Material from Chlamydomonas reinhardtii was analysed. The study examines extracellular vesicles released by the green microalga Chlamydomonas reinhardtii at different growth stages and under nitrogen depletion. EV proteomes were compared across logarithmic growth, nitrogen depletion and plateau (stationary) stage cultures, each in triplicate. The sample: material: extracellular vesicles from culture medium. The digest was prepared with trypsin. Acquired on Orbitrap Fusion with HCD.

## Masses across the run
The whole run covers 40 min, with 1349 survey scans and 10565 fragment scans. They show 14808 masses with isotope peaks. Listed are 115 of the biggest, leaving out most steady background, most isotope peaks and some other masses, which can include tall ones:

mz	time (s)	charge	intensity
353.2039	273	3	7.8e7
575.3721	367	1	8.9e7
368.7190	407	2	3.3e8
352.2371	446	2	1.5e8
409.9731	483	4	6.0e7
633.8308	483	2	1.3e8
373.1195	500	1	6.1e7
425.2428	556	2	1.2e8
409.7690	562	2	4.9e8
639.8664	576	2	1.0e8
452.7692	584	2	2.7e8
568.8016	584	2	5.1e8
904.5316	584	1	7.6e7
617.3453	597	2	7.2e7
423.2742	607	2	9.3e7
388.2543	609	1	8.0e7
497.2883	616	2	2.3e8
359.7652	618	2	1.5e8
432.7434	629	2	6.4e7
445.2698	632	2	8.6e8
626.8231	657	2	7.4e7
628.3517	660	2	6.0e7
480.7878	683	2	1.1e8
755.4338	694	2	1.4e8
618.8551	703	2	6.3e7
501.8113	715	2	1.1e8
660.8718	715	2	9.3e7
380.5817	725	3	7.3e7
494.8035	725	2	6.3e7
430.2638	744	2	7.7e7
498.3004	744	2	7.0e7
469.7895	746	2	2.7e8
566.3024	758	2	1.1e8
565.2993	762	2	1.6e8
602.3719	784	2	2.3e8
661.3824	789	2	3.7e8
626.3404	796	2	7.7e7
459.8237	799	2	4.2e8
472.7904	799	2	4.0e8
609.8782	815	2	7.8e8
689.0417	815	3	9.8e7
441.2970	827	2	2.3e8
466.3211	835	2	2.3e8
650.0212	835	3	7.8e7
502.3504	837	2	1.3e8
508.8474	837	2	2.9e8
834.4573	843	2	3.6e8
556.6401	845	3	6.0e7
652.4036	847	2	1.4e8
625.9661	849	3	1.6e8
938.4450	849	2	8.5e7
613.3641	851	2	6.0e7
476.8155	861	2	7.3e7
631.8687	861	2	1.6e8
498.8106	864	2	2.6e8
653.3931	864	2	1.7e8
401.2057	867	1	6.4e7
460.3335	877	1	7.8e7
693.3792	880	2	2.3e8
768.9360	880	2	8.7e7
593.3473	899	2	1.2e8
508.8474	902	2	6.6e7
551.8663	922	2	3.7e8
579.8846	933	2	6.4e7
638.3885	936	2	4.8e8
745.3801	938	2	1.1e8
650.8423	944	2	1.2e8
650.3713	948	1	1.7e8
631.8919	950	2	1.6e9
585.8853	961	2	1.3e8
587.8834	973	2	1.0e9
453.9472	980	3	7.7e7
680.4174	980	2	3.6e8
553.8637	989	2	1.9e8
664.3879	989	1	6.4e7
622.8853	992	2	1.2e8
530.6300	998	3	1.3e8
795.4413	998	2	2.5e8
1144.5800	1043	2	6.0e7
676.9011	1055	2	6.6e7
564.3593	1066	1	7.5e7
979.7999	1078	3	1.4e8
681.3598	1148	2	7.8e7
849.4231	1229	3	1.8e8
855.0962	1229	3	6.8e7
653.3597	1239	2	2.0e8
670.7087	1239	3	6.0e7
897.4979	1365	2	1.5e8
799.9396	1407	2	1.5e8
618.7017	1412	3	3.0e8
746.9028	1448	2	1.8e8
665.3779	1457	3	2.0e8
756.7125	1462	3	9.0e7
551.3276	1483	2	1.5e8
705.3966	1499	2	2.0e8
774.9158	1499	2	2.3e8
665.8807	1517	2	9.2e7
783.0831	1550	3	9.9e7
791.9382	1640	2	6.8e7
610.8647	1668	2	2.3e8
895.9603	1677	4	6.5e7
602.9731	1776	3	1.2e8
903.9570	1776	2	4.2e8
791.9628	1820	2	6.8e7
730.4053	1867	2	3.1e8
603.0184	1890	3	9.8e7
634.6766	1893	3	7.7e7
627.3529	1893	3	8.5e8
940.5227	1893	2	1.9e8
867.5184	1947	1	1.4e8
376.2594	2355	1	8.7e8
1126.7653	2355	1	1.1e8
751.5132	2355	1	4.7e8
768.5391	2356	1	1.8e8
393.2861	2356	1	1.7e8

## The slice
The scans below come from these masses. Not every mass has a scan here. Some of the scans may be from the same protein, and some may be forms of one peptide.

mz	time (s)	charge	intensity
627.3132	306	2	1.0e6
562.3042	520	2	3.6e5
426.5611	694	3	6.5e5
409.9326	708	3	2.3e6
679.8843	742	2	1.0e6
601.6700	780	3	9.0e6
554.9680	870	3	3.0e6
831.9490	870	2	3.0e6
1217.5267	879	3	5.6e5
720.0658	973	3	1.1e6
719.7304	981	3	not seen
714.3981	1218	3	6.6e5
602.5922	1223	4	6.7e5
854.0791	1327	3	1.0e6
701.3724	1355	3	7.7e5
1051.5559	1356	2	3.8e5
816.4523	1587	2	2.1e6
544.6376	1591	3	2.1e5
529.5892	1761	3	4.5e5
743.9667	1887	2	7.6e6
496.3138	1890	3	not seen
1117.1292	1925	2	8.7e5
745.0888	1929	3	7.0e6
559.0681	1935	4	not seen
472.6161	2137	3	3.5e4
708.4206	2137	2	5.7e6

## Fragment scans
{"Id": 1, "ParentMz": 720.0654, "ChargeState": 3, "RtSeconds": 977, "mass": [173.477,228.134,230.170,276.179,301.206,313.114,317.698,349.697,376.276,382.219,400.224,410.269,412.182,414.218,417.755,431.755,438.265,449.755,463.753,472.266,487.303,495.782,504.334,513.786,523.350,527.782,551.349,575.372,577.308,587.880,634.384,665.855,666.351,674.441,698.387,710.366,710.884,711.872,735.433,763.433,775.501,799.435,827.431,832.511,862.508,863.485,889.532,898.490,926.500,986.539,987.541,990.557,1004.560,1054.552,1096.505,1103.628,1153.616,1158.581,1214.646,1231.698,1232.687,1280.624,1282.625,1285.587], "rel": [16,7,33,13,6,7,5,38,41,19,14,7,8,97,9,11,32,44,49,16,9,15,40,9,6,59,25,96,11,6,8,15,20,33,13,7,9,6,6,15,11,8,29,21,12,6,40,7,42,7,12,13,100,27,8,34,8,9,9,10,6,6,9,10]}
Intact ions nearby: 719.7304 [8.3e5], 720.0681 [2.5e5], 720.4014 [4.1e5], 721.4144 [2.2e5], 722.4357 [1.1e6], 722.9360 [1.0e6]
Assignment: [TMT6plex]-AHLM[Oxidation]EVQVN[Deamidated]GGTVAQK[TMT6plex] with an M+1 precursor
Posterior probability: 0.90
Alternatives: none found
Source protein: Uncharacterized protein (CHLRE_10g417700v5, A8ID84)
Peak assignments: internal VQ at 228.134, whole tag at 230.170, b3 2+ at 276.179, b1 at 301.206, b4 2+ at 349.697, y1 at 376.276, a2 at 410.269, b5 2+ at 414.218, b2 at 438.265, b6 2+ at 463.753, y2-NH3 at 487.303, y2 at 504.334, a3 at 523.350, b7 2+ at 527.782, b3 at 551.349, y3 at 575.372, b4-CH4SO at 634.384, y4 at 674.441, b4 at 698.387, b5-CH4SO at 763.433, a5 at 799.435, b5 at 827.431, y6 at 832.511, y7 at 889.532, b6 at 926.500, y8-H2O at 986.539, y8-NH3 at 987.541, b7-CH4SO at 990.557, y8 at 1004.560, b7 at 1054.552, y9 at 1103.628, b8 at 1153.616

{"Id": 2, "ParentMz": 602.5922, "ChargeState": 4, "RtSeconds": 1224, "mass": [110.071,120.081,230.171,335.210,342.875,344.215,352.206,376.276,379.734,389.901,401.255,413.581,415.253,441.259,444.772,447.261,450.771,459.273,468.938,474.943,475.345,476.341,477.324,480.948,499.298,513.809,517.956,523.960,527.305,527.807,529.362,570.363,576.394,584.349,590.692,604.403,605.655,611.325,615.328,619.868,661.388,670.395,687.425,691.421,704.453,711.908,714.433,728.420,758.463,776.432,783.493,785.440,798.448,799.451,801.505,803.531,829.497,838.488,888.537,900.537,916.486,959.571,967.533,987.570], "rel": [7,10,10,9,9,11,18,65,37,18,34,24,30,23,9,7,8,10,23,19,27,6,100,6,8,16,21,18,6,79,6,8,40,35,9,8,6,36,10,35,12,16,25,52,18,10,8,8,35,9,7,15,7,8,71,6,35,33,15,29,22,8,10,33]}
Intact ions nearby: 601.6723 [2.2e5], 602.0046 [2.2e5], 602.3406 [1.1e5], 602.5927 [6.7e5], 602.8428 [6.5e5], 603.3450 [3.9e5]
Assignment: [TMT6plex]-K[TMT6plex]GDASHLATTEFDVTK[TMT6plex]
Posterior probability: 0.99
Alternatives: none found
Source protein: Uncharacterized protein (CHLRE_10g417700v5, A8ID84)
Peak assignments: immonium H at 110.071, immonium F at 120.081, whole tag at 230.171, b6 3+ at 352.206, y1 at 376.276, b7 3+ at 389.901, b8 3+ at 413.581, b9 3+ at 447.261, b5 2+ at 459.273, y2 at 477.324, b10 3+ at 480.948, b11 3+ at 523.960, b6 2+ at 527.807, y3 at 576.394, b7 2+ at 584.349, b13 3+ at 611.325, b8 2+ at 619.868, b9-H2O 2+ at 661.388, b9 2+ at 670.395, y4 at 691.421, b10-H2O 2+ at 711.908, b11-H2O 2+ at 776.432, b11 2+ at 785.440, y5 at 838.488, b13 2+ at 916.486, y6 at 967.533

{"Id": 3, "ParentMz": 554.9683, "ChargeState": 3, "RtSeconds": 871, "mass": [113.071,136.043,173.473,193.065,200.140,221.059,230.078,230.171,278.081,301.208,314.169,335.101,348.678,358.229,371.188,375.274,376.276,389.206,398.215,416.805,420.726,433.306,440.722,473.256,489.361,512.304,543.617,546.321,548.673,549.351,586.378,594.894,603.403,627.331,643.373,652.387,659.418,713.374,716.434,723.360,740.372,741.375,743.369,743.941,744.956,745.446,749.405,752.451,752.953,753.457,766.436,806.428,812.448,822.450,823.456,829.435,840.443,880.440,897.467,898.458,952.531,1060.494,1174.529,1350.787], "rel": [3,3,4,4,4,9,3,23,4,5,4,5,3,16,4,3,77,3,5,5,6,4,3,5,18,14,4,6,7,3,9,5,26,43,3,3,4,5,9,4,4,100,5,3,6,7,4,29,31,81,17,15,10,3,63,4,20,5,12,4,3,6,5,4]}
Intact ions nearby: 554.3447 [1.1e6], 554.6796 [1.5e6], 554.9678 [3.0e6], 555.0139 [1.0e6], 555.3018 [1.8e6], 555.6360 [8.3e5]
Assignment: [TMT6plex]-AGPGDNVGM[Dioxidation]NIK[TMT6plex]
Posterior probability: 0.90
Alternatives: none found
Source protein: Elongation factor Tu, chloroplastic (CHLRE_12g498600v5, A0A2K3D3E1)
Peak assignments: internal GM[Dioxidation]-CO at 193.065, internal GM[Dioxidation] at 221.059, internal DN at 230.078, whole tag at 230.171, internal M[Dioxidation]N at 278.081, b1 at 301.208, internal GM[Dioxidation]N at 335.101, b2 at 358.229, y1 at 376.276, y2 at 489.361, b4 at 512.304, y3-NH3 at 586.378, y3 at 603.403, b5 at 627.331, b6-H2O at 723.360, b6 at 741.375, y4-NH3 at 749.405, y4 at 766.436, y5-NH3 at 806.428, a7 at 812.448, y5 at 823.456, b7 at 840.443, b8-NH3 at 880.440, b8 at 897.467, b9 at 1060.494, b10 at 1174.529

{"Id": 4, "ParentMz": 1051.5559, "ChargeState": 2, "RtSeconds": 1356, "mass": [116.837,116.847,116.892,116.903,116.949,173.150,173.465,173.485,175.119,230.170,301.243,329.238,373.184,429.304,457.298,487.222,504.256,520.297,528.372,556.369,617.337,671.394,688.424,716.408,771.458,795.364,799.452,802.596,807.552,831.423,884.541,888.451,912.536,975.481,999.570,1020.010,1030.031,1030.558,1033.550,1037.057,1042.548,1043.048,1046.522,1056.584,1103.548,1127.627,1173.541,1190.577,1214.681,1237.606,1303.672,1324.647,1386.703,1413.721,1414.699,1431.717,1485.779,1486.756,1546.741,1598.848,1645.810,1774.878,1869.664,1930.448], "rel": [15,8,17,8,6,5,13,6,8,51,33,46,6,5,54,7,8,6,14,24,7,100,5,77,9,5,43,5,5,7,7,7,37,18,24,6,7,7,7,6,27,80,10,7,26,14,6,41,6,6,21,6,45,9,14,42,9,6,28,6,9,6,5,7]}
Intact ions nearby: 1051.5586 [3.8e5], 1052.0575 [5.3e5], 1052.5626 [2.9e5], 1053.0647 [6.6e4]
Assignment: [TMT6plex]-VQVDQLSGASGDVLNNTR
Posterior probability: 0.99
Alternatives: none found
Source protein: Chloroplast vesicle-inducing protein in plastids 1 (CHLRE_13g583550v5, Q66YD0)
Peak assignments: y1 at 175.119, whole tag at 230.170, a1 at 301.243, b1 at 329.238, y3-NH3 at 373.184, a2 at 429.304, b2 at 457.298, y4-NH3 at 487.222, y4 at 504.256, a3 at 528.372, b3 at 556.369, y5 at 617.337, b4 at 671.394, y6 at 716.408, a5 at 771.458, b5 at 799.452, y7 at 831.423, a6 at 884.541, y8 at 888.451, b6 at 912.536, y9 at 975.481, b7 at 999.570, precursor-H2O 2+ at 1042.548, precursor-NH3 2+ at 1043.048, y10 at 1046.522, b8 at 1056.584, y11 at 1103.548, b9 at 1127.627, y12-NH3 at 1173.541, y12 at 1190.577, b10 at 1214.681, y13 at 1303.672, b12 at 1386.703, y14-H2O at 1413.721, y14-NH3 at 1414.699, y14 at 1431.717, b13 at 1485.779, y15 at 1546.741, b14 at 1598.848, y16 at 1645.810

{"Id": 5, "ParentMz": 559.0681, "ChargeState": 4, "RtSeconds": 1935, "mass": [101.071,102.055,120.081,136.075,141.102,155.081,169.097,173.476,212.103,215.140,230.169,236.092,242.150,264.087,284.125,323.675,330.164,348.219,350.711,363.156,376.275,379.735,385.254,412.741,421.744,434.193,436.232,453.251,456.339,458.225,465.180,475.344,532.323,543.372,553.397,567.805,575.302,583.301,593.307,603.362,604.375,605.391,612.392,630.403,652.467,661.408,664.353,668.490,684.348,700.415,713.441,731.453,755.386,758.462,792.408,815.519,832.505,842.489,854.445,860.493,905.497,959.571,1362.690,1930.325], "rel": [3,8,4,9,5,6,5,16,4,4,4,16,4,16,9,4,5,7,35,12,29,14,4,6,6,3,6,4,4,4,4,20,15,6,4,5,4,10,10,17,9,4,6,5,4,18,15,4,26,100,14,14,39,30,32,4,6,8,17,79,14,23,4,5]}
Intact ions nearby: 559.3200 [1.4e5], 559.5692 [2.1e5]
Assignment: [TMT6plex]-DFTAQIQTLDIPGEVK[TMT6plex]
Posterior probability: 0.99
Alternatives: none found
Source protein: Elongation factor Tu, chloroplastic (CHLRE_12g498600v5, A0A2K3D3E1)
Peak assignments: immonium Q at 101.071, immonium E at 102.055, immonium F at 120.081, whole tag at 230.169, internal PGE at 284.125, internal TLD at 330.164, y1 at 376.275, y5 2+ at 379.735, internal QTLD at 458.225, y2 at 475.344, b3-H2O at 575.302, b3 at 593.307, y3 at 604.375, y4 at 661.408, b4 at 664.353, y5 at 758.462, b5 at 792.408, b6 at 905.497, b10 at 1362.690

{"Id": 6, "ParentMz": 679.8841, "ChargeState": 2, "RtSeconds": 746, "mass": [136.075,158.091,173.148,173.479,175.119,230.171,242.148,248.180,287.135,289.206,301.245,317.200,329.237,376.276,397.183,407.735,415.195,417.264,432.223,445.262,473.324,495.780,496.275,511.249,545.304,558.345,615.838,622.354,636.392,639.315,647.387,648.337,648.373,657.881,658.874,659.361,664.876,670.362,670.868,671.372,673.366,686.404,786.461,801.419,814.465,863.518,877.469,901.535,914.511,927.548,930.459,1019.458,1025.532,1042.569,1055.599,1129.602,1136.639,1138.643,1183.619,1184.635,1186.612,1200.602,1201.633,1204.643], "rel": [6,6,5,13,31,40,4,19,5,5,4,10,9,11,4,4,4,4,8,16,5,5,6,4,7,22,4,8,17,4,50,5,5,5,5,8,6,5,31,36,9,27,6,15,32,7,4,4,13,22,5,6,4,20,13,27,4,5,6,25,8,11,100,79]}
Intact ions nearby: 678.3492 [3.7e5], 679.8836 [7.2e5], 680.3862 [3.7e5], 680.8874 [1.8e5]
Assignment: [TMT6plex]-SQLQQLQER
Posterior probability: 0.99
Alternatives: none found
Source protein: Disease resistance R13L4/SHOC-2-like LRR domain-containing protein (CHLRE_04g231614v5, A0A2K3DUZ3)
Peak assignments: y1-NH3 at 158.091, y1 at 175.119, whole tag at 230.171, internal QL at 242.148, y2-NH3 at 287.135, a1 at 289.206, b1 at 317.200, y3-NH3 at 415.195, a2 at 417.264, y3 at 432.223, b2 at 445.262, y4 at 545.304, b3 at 558.345, precursor-H2O 2+ at 670.868, precursor-NH3 2+ at 671.372, y5 at 673.366, b4 at 686.404, y6 at 801.419, b5 at 814.465, y7 at 914.511, b6 at 927.548, y8-NH3 at 1025.532, y8 at 1042.569, b7 at 1055.599, b8 at 1184.635

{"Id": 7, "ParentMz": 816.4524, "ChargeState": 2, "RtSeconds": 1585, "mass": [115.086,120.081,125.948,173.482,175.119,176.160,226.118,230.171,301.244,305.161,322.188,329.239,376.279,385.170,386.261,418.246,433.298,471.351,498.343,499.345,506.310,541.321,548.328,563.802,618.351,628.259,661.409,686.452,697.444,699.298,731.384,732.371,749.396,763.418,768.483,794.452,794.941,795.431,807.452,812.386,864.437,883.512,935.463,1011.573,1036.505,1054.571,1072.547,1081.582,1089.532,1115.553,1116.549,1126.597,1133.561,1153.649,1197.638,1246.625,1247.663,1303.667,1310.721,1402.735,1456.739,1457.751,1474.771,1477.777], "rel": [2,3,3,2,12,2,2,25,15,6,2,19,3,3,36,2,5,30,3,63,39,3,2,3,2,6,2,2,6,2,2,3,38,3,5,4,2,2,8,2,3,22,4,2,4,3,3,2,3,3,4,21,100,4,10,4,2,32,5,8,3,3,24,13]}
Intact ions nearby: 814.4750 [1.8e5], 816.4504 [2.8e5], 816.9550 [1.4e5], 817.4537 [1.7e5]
Assignment: [TMT6plex]-VGIPTADQDAIFR
Posterior probability: 0.99
Alternatives: none found
Source protein: Myosin heavy chain (CHLRE_16g658650v5, A0A2K3CTD1)
Peak assignments: immonium F at 120.081, y1 at 175.119, whole tag at 230.171, a1 at 301.244, y2-NH3 at 305.161, y2 at 322.188, b1 at 329.239, internal PTAD at 385.170, b2 at 386.261, y3-NH3 at 418.246, a3 at 471.351, b3 at 499.345, y4 at 506.310, internal PTADQD at 628.259, b5 at 697.444, y6-H2O at 731.384, y6-NH3 at 732.371, y6 at 749.396, b6 at 768.483, precursor-H2O 2+ at 807.452, b7 at 883.512, y8 at 935.463, b8 at 1011.573, y9 at 1036.505, y10-H2O at 1115.553, y10-H2O isotope at 1116.549, b9 at 1126.597, y10 at 1133.561, b10 at 1197.638, y12 at 1303.667, b11 at 1310.721

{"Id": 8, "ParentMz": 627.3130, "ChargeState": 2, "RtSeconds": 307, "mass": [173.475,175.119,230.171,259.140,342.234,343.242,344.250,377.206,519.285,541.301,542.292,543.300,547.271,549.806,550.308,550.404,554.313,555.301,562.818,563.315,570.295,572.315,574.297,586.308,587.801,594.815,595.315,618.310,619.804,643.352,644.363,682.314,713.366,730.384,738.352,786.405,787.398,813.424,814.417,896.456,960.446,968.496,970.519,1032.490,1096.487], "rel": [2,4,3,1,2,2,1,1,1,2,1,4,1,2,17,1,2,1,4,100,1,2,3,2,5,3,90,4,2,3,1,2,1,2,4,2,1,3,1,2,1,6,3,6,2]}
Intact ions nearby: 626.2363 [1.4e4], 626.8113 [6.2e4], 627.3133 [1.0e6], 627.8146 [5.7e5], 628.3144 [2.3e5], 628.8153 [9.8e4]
Assignment: [TMT6plex]-M[Oxidation]M[Oxidation]SAPAQTR
Posterior probability: 0.90
Alternatives: none found
Source protein: Kelch repeat protein (CHLRE_03g192350v5, A8IWE8)
Peak assignments: y1 at 175.119, whole tag at 230.171, y2-NH3 at 259.140, b1 at 377.206, b3-CH4SO at 547.271, y5 at 572.315, precursor-CH4SO 2+ at 595.315, precursor-H2O 2+ at 618.310, y6 at 643.352, b4 at 682.314, y7 at 730.384, b6-CH4SO at 786.405, y8-CH4SO at 813.424, b7-H2O at 960.446

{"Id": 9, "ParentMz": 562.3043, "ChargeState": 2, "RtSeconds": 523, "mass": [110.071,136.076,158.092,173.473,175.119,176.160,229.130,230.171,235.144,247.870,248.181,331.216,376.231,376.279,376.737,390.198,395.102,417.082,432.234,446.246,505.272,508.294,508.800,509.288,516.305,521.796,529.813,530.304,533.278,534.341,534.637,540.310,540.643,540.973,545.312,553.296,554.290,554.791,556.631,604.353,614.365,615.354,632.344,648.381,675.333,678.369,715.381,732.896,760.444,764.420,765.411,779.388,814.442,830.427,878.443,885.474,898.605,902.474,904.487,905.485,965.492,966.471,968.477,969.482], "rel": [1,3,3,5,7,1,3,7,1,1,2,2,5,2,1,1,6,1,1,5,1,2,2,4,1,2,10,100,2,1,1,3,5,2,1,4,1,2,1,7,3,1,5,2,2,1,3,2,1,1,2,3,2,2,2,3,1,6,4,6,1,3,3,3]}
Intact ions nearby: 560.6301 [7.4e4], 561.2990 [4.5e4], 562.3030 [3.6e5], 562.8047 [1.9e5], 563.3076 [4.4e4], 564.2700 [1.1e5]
Assignment: [TMT6plex]-TDSVM[Oxidation]VAR
Posterior probability: 0.90
Alternatives: none found
Source protein: Pyruvate kinase (CHLRE_12g533550v5, A8IVR6)
Peak assignments: y1-NH3 at 158.092, y1 at 175.119, y2-NH3 at 229.130, whole tag at 230.171, b1 at 331.216, b2 at 446.246, a3 at 505.272, precursor-CH4SO 2+ at 530.304, b3 at 533.278, precursor-H2O 2+ at 553.296, a4 at 604.353, y6-CH4SO at 614.365, b4 at 632.344, y6 at 678.369, b5-CH4SO at 715.381, b5 at 779.388, b6 at 878.443

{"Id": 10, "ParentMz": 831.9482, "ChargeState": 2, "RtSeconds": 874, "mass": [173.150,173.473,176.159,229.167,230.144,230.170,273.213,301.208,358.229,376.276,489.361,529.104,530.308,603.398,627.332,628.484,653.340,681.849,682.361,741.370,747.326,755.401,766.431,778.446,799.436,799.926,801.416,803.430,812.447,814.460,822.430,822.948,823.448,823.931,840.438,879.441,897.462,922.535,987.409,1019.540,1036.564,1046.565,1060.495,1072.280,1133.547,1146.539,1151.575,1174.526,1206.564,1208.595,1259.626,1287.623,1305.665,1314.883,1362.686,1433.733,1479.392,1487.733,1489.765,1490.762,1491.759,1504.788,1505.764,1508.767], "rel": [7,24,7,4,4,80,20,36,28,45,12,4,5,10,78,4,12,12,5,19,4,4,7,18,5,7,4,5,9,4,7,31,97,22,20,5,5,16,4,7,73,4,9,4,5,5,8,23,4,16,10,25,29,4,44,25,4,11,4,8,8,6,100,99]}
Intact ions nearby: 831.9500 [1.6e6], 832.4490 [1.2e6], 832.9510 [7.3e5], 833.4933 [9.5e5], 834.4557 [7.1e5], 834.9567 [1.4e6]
The same neutral mass as scan 3, in a different charge state and at about the same time. The peaks in common include that scan's b8, b9, b10, y1, y2, y3, y4 and y5.
Assignment: [TMT6plex]-AGPGDNVGM[Dioxidation]NIK[TMT6plex]
Posterior probability: 0.90
Alternatives: none found
Source protein: Elongation factor Tu, chloroplastic (CHLRE_12g498600v5, A0A2K3D3E1)
Peak assignments: whole tag at 230.170, a1 at 273.213, b1 at 301.208, b2 at 358.229, y1 at 376.276, y2 at 489.361, y3 at 603.398, b5 at 627.332, y10 2+ at 653.340, y11 2+ at 681.849, b6 at 741.370, y4 at 766.431, a7 at 812.447, b7-H2O at 822.430, precursor-H2O 2+ at 822.948, y5 at 823.448, b7 at 840.438, b8-H2O at 879.441, b8 at 897.462, y6 at 922.535, y7-NH3 at 1019.540, y7 at 1036.564, b9 at 1060.495, a10 at 1146.539, y8 at 1151.575, b10 at 1174.526, y9 at 1208.595, a11 at 1259.626, b11 at 1287.623, y10 at 1305.665, y11 at 1362.686

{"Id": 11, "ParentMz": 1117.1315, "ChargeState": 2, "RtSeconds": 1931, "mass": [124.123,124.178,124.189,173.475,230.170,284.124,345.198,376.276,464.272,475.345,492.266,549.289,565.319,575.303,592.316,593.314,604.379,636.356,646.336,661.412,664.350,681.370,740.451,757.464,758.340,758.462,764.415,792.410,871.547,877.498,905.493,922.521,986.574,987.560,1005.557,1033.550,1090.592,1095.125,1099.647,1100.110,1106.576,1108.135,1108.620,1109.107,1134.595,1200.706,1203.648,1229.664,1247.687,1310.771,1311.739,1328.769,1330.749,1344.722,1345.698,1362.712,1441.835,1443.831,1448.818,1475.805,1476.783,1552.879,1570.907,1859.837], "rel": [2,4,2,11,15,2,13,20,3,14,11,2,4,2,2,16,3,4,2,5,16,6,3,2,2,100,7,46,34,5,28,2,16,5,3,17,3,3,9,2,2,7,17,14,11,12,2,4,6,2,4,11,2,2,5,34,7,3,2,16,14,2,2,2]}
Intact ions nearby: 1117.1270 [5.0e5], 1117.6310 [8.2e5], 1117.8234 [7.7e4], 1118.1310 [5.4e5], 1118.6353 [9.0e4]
Same neutral mass as scan 5, in a different charge state and at about the same time. Recurring here: that scan's b4, b5, b6, b10, y1, y2, y4 and y5.
Assignment: [TMT6plex]-DFTAQIQTLDIPGEVK[TMT6plex]
Posterior probability: 0.99
Alternatives: none found
Source protein: Elongation factor Tu, chloroplastic (CHLRE_12g498600v5, A0A2K3D3E1)
Peak assignments: whole tag at 230.170, internal PGE at 284.124, b1 at 345.198, y1 at 376.276, a2 at 464.272, y2 at 475.345, b2 at 492.266, a3 at 565.319, b3-H2O at 575.303, b3 at 593.314, a4 at 636.356, b4-H2O at 646.336, y4 at 661.412, b4 at 664.350, y5-H2O at 740.451, y5 at 758.462, a5 at 764.415, b5 at 792.410, y6 at 871.547, a6 at 877.498, b6 at 905.493, y7 at 986.574, a7 at 1005.557, b7 at 1033.550, y8 at 1099.647, precursor-H2O 2+ at 1108.135, precursor-NH3 2+ at 1108.620, b8 at 1134.595, y9 at 1200.706, b9-H2O at 1229.664, b9 at 1247.687, y10-NH3 at 1311.739, y10 at 1328.769, b10-NH3 at 1345.698, b10 at 1362.712, y11 at 1441.835, b11 at 1475.805, y12-NH3 at 1552.879

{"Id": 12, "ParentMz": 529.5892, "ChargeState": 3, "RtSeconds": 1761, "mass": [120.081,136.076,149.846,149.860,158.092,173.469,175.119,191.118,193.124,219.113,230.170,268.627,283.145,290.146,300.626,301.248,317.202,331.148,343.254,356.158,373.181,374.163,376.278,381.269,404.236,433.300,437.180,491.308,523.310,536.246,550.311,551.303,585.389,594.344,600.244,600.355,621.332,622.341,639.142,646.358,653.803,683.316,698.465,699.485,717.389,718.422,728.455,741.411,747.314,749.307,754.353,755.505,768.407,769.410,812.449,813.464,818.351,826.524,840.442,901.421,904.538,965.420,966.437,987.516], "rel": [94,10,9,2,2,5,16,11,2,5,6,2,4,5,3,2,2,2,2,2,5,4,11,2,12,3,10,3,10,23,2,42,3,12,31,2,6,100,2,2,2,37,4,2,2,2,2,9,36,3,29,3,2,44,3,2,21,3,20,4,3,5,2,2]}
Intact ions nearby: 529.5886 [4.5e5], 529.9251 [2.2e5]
Assignment: [TMT6plex]-SSFAFAFYM[Oxidation]DR
Posterior probability: 0.99
Alternatives: none found
Source protein: Elongation factor Tu, chloroplastic (CHLRE_12g498600v5, A0A2K3D3E1)
Peak assignments: immonium F at 120.081, immonium Y at 136.076, y1-NH3 at 158.092, y1 at 175.119, internal FA-CO at 191.118, internal FA at 219.113, whole tag at 230.170, y4-CH4SO 2+ at 268.627, y2 at 290.146, y4 2+ at 300.626, b1 at 317.202, y3-CH4SO at 373.181, y5 2+ at 374.163, b2 at 404.236, y3 at 437.180, a3 at 523.310, y4-CH4SO at 536.246, b3 at 551.303, a4 at 594.344, y4 at 600.244, b4 at 622.341, y5-CH4SO at 683.316, a5 at 741.411, y5 at 747.314, y6-CH4SO at 754.353, b5 at 769.410, a6 at 812.449, y6 at 818.351, b6 at 840.442, y7-CH4SO at 901.421, y7 at 965.420, b7 at 987.516

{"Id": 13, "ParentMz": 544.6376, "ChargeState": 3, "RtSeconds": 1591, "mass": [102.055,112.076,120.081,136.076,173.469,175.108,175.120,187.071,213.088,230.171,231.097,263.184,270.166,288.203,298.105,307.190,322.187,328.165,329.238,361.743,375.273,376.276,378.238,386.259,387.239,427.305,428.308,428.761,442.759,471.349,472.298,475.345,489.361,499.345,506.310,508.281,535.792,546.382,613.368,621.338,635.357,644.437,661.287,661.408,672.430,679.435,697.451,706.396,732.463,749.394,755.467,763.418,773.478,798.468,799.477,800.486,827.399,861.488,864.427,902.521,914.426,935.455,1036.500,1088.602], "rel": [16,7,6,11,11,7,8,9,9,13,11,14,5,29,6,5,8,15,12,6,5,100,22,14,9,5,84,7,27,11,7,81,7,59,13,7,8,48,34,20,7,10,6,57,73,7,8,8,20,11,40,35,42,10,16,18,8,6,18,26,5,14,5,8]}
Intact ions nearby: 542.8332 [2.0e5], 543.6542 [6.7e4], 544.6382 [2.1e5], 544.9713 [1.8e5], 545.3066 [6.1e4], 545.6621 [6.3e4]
Same neutral mass as scan 7, in a different charge state and at about the same time. The peaks in common include that scan's b3, b5, y1, y2, y4, y6, y8 and y9.
Assignment: [TMT6plex]-VGIPTADQDAIFR
Posterior probability: 0.99
Alternatives: none found
Source protein: Myosin heavy chain (CHLRE_16g658650v5, A0A2K3CTD1)
Peak assignments: immonium F at 120.081, y1 at 175.120, whole tag at 230.171, y2 at 322.187, b1 at 329.238, b2 at 386.259, a3 at 471.349, b3 at 499.345, y4 at 506.310, y5 at 621.338, b5-H2O at 679.435, b5 at 697.451, y6 at 749.394, y7 at 864.427, y8 at 935.455, y9 at 1036.500

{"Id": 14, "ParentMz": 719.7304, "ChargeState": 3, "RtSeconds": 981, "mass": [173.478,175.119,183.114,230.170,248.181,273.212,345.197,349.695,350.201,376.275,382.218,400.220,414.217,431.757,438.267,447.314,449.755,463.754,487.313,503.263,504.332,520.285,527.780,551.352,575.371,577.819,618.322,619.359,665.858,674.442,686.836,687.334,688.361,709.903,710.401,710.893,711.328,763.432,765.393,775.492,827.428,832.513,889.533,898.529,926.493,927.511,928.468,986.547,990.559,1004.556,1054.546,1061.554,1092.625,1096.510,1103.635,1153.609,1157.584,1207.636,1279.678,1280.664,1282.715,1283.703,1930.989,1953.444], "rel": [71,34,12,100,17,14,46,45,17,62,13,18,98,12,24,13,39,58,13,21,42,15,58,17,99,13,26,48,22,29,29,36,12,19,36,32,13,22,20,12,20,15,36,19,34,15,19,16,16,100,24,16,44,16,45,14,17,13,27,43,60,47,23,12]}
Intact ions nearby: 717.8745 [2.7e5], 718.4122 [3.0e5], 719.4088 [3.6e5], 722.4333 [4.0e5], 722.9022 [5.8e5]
Assignment: [TMT6plex]-AHLM[Oxidation]EVQVN[Deamidated]GGTVAQK[TMT6plex]
Posterior probability: 0.99
Alternatives: none found
Source protein: Uncharacterized protein (CHLRE_10g417700v5, A8ID84)
Peak assignments: whole tag at 230.170, a1 at 273.212, b4 2+ at 349.695, y1 at 376.275, internal TVAQ at 400.220, b5 2+ at 414.217, b2 at 438.267, b6 2+ at 463.754, y2-NH3 at 487.313, y2 at 504.332, b7 2+ at 527.780, b3 at 551.352, y3 at 575.371, y4 at 674.442, b5-CH4SO at 763.432, y5 at 775.492, b5 at 827.428, y6 at 832.513, y7 at 889.533, b6 at 926.493, y8-H2O at 986.547, b7-CH4SO at 990.559, y8 at 1004.556, b7 at 1054.546, y9 at 1103.635, b8 at 1153.609

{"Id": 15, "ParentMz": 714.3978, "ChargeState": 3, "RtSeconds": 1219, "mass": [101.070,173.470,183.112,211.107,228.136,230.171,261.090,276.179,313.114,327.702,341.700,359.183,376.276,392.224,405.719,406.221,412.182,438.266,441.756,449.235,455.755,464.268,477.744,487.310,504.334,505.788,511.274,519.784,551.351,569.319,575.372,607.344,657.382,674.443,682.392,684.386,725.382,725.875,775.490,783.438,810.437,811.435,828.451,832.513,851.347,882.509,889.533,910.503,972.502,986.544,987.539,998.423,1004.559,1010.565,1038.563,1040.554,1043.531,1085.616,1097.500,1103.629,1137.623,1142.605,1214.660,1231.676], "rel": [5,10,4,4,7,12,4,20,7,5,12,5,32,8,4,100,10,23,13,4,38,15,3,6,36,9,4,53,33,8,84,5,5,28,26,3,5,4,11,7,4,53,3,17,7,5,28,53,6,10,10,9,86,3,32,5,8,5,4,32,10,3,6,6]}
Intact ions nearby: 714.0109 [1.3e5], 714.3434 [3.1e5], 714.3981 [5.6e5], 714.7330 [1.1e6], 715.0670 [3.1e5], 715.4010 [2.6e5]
Relative to scan 14, the neutral mass is about 16.00 Da lighter. Shared peaks include that scan's y2, y3, y4, y5, y6, y7, y8 and y9. Shifted by that mass, divided by the ion's charge: scan 14's b4 2+ to 341.700, b5 to 811.435, b5 2+ to 406.221, b6 to 910.503, b6 2+ to 455.755.
Assignment: [TMT6plex]-AHLMEVQVN[Deamidated]GGTVAQK[TMT6plex]
Posterior probability: 0.99
Alternatives: none found
Source protein: Uncharacterized protein (CHLRE_10g417700v5, A8ID84)
Peak assignments: immonium Q at 101.070, internal VQ at 228.136, whole tag at 230.171, internal ME at 261.090, b3 2+ at 276.179, b4 2+ at 341.700, y1 at 376.276, b5 2+ at 406.221, b2 at 438.266, b6 2+ at 455.755, y2-NH3 at 487.310, y2 at 504.334, b7-NH3 2+ at 511.274, b7 2+ at 519.784, b3 at 551.351, b8 2+ at 569.319, y3 at 575.372, y10-H2O 2+ at 607.344, y4 at 674.443, b4 at 682.392, y5 at 775.490, a5 at 783.438, b5 at 811.435, y6 at 832.513, a6 at 882.509, y7 at 889.533, b6 at 910.503, y8-H2O at 986.544, y8-NH3 at 987.539, y8 at 1004.559, a7 at 1010.565, b7 at 1038.563, y9-H2O at 1085.616, y9 at 1103.629, b8 at 1137.623, y10-NH3 at 1214.660, y10 at 1231.676

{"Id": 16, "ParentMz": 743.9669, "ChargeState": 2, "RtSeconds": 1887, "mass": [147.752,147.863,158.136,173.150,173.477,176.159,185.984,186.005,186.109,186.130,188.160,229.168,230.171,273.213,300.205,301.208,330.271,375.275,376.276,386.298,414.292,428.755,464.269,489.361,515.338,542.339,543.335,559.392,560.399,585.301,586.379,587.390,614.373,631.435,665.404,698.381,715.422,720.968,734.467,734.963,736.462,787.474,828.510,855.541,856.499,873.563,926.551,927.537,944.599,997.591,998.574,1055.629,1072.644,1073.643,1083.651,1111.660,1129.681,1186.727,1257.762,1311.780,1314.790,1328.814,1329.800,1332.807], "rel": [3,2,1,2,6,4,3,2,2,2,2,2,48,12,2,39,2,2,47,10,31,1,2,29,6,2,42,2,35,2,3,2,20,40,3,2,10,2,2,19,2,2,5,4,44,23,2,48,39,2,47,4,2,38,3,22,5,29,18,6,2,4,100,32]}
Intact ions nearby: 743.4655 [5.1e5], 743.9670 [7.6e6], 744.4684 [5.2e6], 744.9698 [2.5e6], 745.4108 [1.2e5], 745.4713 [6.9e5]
Assignment: [TMT6plex]-AIEAELAALK[TMT6plex]
Posterior probability: 0.98
Alternatives: none found
Source protein: Uncharacterized protein (CHLRE_10g417700v5, A8ID84)
Peak assignments: whole tag at 230.171, a1 at 273.213, b1 at 301.208, y1 at 376.276, a2 at 386.298, b2 at 414.292, y2 at 489.361, a3 at 515.338, b3 at 543.335, y3 at 560.399, a4 at 586.379, b4 at 614.373, y4 at 631.435, precursor-H2O 2+ at 734.963, a6 at 828.510, b6 at 856.499, y6 at 873.563, b7 at 927.537, y7 at 944.599, b8 at 998.574, y8-H2O at 1055.629, y8 at 1073.643, b9 at 1111.660, y9 at 1186.727

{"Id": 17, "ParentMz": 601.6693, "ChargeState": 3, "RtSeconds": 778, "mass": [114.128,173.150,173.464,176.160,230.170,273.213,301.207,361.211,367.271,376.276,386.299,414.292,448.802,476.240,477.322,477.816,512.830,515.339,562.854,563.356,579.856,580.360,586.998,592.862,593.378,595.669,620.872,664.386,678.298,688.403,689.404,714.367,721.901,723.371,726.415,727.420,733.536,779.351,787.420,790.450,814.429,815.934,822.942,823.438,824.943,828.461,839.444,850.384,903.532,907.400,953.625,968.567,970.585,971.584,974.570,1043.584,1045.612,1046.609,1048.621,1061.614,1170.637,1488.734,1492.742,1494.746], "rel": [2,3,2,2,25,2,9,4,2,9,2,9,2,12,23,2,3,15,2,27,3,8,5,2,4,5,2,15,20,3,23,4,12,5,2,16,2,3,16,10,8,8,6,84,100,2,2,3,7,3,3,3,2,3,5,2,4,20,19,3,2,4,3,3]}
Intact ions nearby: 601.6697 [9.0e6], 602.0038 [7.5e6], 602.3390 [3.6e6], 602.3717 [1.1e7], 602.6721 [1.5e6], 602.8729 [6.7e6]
Assignment: [TMT6plex]-MDSDTAGYK[TMT6plex]K[TMT6plex]
Posterior probability: 0.99
Alternatives: none found
Source protein: Elongation factor Tu, chloroplastic (CHLRE_12g498600v5, A0A2K3D3E1)
Peak assignments: whole tag at 230.170, b1 at 361.211, y2 2+ at 367.271, y1 at 376.276, y3 2+ at 448.802, b2 at 476.240, y4 2+ at 477.322, y5 2+ at 512.830, y6 2+ at 563.356, precursor-H2O 3+ at 595.669, y7 2+ at 620.872, y8 2+ at 664.386, b4 at 678.298, b9 2+ at 714.367, y9 2+ at 721.901, y2 at 733.536, b5 at 779.351, b6 at 850.384, b7 at 907.400, y4 at 953.625

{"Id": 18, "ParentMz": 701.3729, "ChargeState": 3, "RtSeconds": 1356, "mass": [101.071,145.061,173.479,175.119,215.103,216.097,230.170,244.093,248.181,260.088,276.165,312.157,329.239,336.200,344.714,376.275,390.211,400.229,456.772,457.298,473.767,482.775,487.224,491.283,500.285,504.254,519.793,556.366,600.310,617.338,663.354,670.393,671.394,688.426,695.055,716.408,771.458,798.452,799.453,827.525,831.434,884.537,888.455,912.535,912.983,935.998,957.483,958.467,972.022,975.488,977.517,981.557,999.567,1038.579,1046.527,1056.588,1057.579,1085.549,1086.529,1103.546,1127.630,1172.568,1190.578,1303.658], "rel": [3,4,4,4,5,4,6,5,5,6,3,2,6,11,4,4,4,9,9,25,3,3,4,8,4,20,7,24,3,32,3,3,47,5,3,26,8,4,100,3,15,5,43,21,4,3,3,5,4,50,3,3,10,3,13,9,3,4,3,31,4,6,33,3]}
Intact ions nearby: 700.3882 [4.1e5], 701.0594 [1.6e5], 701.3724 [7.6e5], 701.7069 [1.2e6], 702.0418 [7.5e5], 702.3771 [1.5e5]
Same neutral mass as scan 4, at another charge and at about the same time. The peaks in common include that scan's y6, y7, y8, y9, y10, y11, y12 and y13.
Assignment: [TMT6plex]-VQVDQLSGASGDVLNNTR
Posterior probability: 0.99
Alternatives: none found
Source protein: Chloroplast vesicle-inducing protein in plastids 1 (CHLRE_13g583550v5, Q66YD0)
Peak assignments: immonium Q at 101.071, internal SG at 145.061, y1 at 175.119, internal VD at 215.103, internal NT at 216.097, whole tag at 230.170, internal DQ at 244.093, internal SGD at 260.088, y2 at 276.165, b1 at 329.239, y3 at 390.211, b2 at 457.298, y4-NH3 at 487.224, y4 at 504.254, b3 at 556.366, y5-NH3 at 600.310, y5 at 617.338, b4 at 671.394, y6 at 716.408, a5 at 771.458, b5 at 799.453, y7 at 831.434, a6 at 884.537, y8 at 888.455, b6 at 912.535, y9-H2O at 957.483, y9-NH3 at 958.467, y9 at 975.488, b7-H2O at 981.557, b7 at 999.567, b8-H2O at 1038.579, y10 at 1046.527, b8 at 1056.588, y11-NH3 at 1086.529, y11 at 1103.546, b9 at 1127.630, y12-H2O at 1172.568, y12 at 1190.578, y13 at 1303.658

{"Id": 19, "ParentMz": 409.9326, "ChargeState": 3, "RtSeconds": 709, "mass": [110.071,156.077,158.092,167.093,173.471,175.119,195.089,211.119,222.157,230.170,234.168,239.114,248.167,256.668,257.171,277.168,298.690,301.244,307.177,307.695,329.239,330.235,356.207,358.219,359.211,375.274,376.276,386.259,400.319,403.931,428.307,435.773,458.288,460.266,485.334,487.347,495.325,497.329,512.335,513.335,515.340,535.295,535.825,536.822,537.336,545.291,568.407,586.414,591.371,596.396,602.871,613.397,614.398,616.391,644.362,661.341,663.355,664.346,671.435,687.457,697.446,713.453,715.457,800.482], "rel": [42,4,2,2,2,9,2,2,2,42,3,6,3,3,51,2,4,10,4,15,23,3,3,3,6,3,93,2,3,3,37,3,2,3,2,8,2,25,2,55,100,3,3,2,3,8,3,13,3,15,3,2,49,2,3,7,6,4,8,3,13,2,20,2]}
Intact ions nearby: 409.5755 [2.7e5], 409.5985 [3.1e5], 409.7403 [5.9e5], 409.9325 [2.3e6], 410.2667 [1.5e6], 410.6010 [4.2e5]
Assignment: [TMT6plex]-VVSVTHK[TMT6plex]
Posterior probability: 0.99
Alternatives: none found
Source protein: Elongation factor Tu, chloroplastic (CHLRE_12g498600v5, A0A2K3D3E1)
Peak assignments: immonium H at 110.071, internal TH-CO at 211.119, whole tag at 230.170, internal TH at 239.114, y2 2+ at 257.171, y3-H2O 2+ at 298.690, a1 at 301.244, y3 2+ at 307.695, b1 at 329.239, y1 at 376.276, precursor-H2O 3+ at 403.931, b2 at 428.307, a3 at 487.347, y2-H2O at 495.325, b3-H2O at 497.329, y2 at 513.335, b3 at 515.340, b4-H2O at 596.396, precursor 2+ at 614.398, a5 at 687.457, b5-H2O at 697.446, y4 at 713.453, b5 at 715.457, y5 at 800.482

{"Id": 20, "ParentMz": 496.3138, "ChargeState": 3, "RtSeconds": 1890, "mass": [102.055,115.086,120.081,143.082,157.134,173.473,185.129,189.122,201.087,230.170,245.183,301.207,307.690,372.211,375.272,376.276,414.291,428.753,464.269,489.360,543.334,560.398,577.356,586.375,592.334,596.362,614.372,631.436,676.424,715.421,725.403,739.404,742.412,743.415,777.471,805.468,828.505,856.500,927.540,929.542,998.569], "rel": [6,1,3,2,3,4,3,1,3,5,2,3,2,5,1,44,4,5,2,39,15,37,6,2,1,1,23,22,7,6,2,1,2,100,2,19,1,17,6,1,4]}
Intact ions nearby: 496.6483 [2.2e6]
Same neutral mass as scan 16, at another charge and at about the same time. Recurring here: that scan's b4, b6, b7, b8, y1, y2, y3 and y4.
Assignment: [TMT6plex]-AIEAELAALK[TMT6plex]
Posterior probability: 0.98
Alternatives: none found
Source protein: Uncharacterized protein (CHLRE_10g417700v5, A8ID84)
Peak assignments: immonium E at 102.055, internal AA-CO at 115.086, internal AA at 143.082, internal LA-CO at 157.134, internal LA at 185.129, internal EA at 201.087, whole tag at 230.170, y2 2+ at 245.183, b1 at 301.207, y1 at 376.276, b2 at 414.291, y2 at 489.360, b3 at 543.334, y3 at 560.398, a4 at 586.375, b4-H2O at 596.362, b4 at 614.372, y4 at 631.436, a5 at 715.421, b5-H2O at 725.403, b5 at 743.415, a6 at 828.505, b6 at 856.500, b7 at 927.540, b8 at 998.569

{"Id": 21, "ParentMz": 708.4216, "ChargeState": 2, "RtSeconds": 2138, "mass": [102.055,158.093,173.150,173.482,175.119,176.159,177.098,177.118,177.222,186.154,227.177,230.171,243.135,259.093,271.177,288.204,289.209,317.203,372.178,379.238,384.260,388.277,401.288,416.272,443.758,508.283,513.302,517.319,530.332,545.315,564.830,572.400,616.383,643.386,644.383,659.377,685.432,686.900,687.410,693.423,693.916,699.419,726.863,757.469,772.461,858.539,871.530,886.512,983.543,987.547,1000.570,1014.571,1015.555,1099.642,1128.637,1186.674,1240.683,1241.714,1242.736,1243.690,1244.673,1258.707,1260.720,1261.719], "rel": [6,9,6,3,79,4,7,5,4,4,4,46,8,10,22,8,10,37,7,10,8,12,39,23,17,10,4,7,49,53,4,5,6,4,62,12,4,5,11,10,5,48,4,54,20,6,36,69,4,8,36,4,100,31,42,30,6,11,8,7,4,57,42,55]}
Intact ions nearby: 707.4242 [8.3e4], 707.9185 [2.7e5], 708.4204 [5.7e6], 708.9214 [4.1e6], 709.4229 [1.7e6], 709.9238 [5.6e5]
Assignment: [TMT6plex]-SVEVLEELLR
Posterior probability: 0.99
Alternatives: none found
Source protein: Pyruvate kinase (CHLRE_12g533550v5, A8IVR6)
Peak assignments: immonium E at 102.055, y1-NH3 at 158.093, y1 at 175.119, internal LL at 227.177, whole tag at 230.171, internal LE at 243.135, internal EE at 259.093, y2-NH3 at 271.177, y2 at 288.204, a1 at 289.209, b1 at 317.203, internal LEE at 372.178, y3-NH3 at 384.260, a2 at 388.277, y3 at 401.288, b2 at 416.272, y4-NH3 at 513.302, a3 at 517.319, y4 at 530.332, b3 at 545.315, b4 at 644.383, y5 at 659.377, precursor-H2O 2+ at 699.419, b5 at 757.469, y6 at 772.461, y7 at 871.530, b6 at 886.512, y8-NH3 at 983.543, y8 at 1000.570, b7 at 1015.555, y9 at 1099.642, b8 at 1128.637, b9 at 1241.714

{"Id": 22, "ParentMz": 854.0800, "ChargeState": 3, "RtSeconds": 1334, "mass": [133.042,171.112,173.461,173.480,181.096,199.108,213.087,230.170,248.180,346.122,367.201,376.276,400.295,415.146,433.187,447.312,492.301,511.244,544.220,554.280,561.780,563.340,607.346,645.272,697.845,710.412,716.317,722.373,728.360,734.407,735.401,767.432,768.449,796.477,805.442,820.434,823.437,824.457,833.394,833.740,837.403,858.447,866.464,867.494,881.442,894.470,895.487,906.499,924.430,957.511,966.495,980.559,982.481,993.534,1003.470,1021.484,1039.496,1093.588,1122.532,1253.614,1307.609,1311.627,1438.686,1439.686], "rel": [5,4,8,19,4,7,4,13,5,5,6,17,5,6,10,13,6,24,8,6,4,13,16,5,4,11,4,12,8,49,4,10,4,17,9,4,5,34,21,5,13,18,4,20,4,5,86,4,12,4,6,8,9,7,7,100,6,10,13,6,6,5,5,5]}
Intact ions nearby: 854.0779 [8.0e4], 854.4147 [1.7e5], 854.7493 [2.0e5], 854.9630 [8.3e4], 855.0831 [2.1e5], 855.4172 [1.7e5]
Assignment: [TMT6plex]-VYAFGGAPTC[Carbamidomethyl]GQTPSDDC[Carbamidomethyl]AK[TMT6plex]
Posterior probability: 0.99
Alternatives: none found
Source protein: Kelch repeat protein (CHLRE_03g192350v5, A8IWE8)
Peak assignments: immonium C(cam) at 133.042, internal PT-CO at 171.112, internal PT-H2O at 181.096, internal PT at 199.108, whole tag at 230.170, y1 at 376.276, internal PSDD at 415.146, y2 at 447.312, b2 at 492.301, y7 2+ at 511.244, internal PTC[Carbamidomethyl]GQ at 544.220, b3 at 563.340, y3 at 607.346, b4 at 710.412, y4 at 722.373, b5 at 767.432, b6 at 824.457, y5 at 837.403, a7 at 867.494, b7 at 895.487, y6 at 924.430, y7-H2O at 1003.470, y7 at 1021.484, b9 at 1093.588, y8 at 1122.532, b10 at 1253.614, y10 at 1307.609, b12 at 1438.686, b12 isotope at 1439.686

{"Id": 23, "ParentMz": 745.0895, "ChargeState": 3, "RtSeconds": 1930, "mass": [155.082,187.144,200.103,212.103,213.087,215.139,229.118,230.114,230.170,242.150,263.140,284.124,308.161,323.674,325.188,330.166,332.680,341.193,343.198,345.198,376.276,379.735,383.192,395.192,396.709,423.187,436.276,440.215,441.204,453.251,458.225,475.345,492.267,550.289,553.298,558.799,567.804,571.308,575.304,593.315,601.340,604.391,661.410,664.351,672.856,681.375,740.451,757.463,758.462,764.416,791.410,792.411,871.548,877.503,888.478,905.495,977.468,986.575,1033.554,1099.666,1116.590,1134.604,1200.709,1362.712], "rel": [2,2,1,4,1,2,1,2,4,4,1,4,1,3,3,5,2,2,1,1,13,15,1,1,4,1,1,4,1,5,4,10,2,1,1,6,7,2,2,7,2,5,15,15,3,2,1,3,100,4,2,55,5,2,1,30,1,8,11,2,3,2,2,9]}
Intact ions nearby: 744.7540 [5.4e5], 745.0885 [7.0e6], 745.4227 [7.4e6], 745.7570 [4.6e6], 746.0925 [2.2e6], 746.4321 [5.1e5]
Same neutral mass as scan 11, in a different charge state and at about the same time. Recurring here: that scan's y1, y2, y4, y5, y6, y7, y8 and y9.
Assignment: [TMT6plex]-DFTAQIQTLDIPGEVK[TMT6plex]
Posterior probability: 0.99
Alternatives: none found
Source protein: Elongation factor Tu, chloroplastic (CHLRE_12g498600v5, A0A2K3D3E1)
Peak assignments: internal PG at 155.082, internal TL-CO at 187.144, internal AQ at 200.103, internal QT-H2O at 212.103, internal TL at 215.139, internal LD at 229.118, internal QT at 230.114, whole tag at 230.170, internal QI at 242.150, internal PGE at 284.124, internal IQT-H2O at 325.188, internal TLD at 330.166, internal IQT at 343.198, b1 at 345.198, y1 at 376.276, y5 2+ at 379.735, internal DIPG at 383.192, y6 2+ at 436.276, internal QTLD at 458.225, y2 at 475.345, b2 at 492.267, b3-H2O at 575.304, b3 at 593.315, y3 at 604.391, y4 at 661.410, b4 at 664.351, y5-H2O at 740.451, y5 at 758.462, a5 at 764.416, b5 at 792.411, y6 at 871.548, a6 at 877.503, b6 at 905.495, y7 at 986.575, b7 at 1033.554, y8 at 1099.666, b8-H2O at 1116.590, b8 at 1134.604, y9 at 1200.709, b10 at 1362.712

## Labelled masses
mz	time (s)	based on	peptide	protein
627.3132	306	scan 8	[TMT6plex]-M[Oxidation]M[Oxidation]SAPAQTR	Kelch repeat protein (A8IWE8)
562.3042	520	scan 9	[TMT6plex]-TDSVM[Oxidation]VAR	Pyruvate kinase (A8IVR6)
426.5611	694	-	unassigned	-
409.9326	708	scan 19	[TMT6plex]-VVSVTHK[TMT6plex]	Elongation factor Tu, chloroplastic (A0A2K3D3E1)
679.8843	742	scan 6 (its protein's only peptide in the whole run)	[TMT6plex]-SQLQQLQER	Disease resistance R13L4/SHOC-2-like LRR domain-containing protein (A0A2K3DUZ3) (rests on one peptide)
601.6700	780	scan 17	[TMT6plex]-MDSDTAGYK[TMT6plex]K[TMT6plex]	Elongation factor Tu, chloroplastic (A0A2K3D3E1)
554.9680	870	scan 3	[TMT6plex]-AGPGDNVGM[Dioxidation]NIK[TMT6plex]	Elongation factor Tu, chloroplastic (A0A2K3D3E1)
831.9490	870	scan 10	[TMT6plex]-AGPGDNVGM[Dioxidation]NIK[TMT6plex]	Elongation factor Tu, chloroplastic (A0A2K3D3E1)
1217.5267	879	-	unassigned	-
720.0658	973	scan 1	[TMT6plex]-AHLM[Oxidation]EVQVN[Deamidated]GGTVAQK[TMT6plex] with an M+1 precursor	Uncharacterized protein (A8ID84)
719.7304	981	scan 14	[TMT6plex]-AHLM[Oxidation]EVQVN[Deamidated]GGTVAQK[TMT6plex]	Uncharacterized protein (A8ID84)
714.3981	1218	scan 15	[TMT6plex]-AHLMEVQVN[Deamidated]GGTVAQK[TMT6plex]	Uncharacterized protein (A8ID84)
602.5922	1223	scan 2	[TMT6plex]-K[TMT6plex]GDASHLATTEFDVTK[TMT6plex]	Uncharacterized protein (A8ID84)
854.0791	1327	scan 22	[TMT6plex]-VYAFGGAPTC[Carbamidomethyl]GQTPSDDC[Carbamidomethyl]AK[TMT6plex]	Kelch repeat protein (A8IWE8)
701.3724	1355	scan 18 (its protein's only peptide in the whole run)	[TMT6plex]-VQVDQLSGASGDVLNNTR	Chloroplast vesicle-inducing protein in plastids 1 (Q66YD0) (rests on one peptide)
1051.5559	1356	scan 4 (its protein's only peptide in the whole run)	[TMT6plex]-VQVDQLSGASGDVLNNTR	Chloroplast vesicle-inducing protein in plastids 1 (Q66YD0) (rests on one peptide)
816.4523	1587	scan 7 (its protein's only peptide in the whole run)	[TMT6plex]-VGIPTADQDAIFR	Myosin heavy chain (A0A2K3CTD1) (rests on one peptide)
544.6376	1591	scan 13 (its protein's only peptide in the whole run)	[TMT6plex]-VGIPTADQDAIFR	Myosin heavy chain (A0A2K3CTD1) (rests on one peptide)
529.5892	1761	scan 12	[TMT6plex]-SSFAFAFYM[Oxidation]DR	Elongation factor Tu, chloroplastic (A0A2K3D3E1)
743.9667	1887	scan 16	[TMT6plex]-AIEAELAALK[TMT6plex]	Uncharacterized protein (A8ID84)
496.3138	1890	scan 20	[TMT6plex]-AIEAELAALK[TMT6plex]	Uncharacterized protein (A8ID84)
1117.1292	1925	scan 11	[TMT6plex]-DFTAQIQTLDIPGEVK[TMT6plex]	Elongation factor Tu, chloroplastic (A0A2K3D3E1)
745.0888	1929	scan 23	[TMT6plex]-DFTAQIQTLDIPGEVK[TMT6plex]	Elongation factor Tu, chloroplastic (A0A2K3D3E1)
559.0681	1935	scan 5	[TMT6plex]-DFTAQIQTLDIPGEVK[TMT6plex]	Elongation factor Tu, chloroplastic (A0A2K3D3E1)
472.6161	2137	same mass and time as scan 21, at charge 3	[TMT6plex]-SVEVLEELLR	Pyruvate kinase (A8IVR6)
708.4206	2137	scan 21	[TMT6plex]-SVEVLEELLR	Pyruvate kinase (A8IVR6)

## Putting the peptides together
- Scans 1, 2, 14, 15, 16 and 20: 3 peptides of Uncharacterized protein (CHLRE_10g417700v5, A8ID84). These scans cover residues 143-152, 176-191 and 288-303 of its 386 residues.
- Scans 3, 5, 10, 11, 12, 17, 19 and 23: 5 peptides of Elongation factor Tu, chloroplastic (CHLRE_12g498600v5, A0A2K3D3E1). These scans cover residues 91-101, 201-210, 359-370, 397-412 and 496-502 of its 502 residues.
- Scans 8 and 22: 2 peptides of Kelch repeat protein (CHLRE_03g192350v5, A8IWE8). These scans cover residues 23-31 and 396-415 of its 455 residues.
- Scans 9 and 21: 2 peptides of Pyruvate kinase (CHLRE_12g533550v5, A8IVR6). These scans cover residues 32-41 and 255-262 of its 508 residues.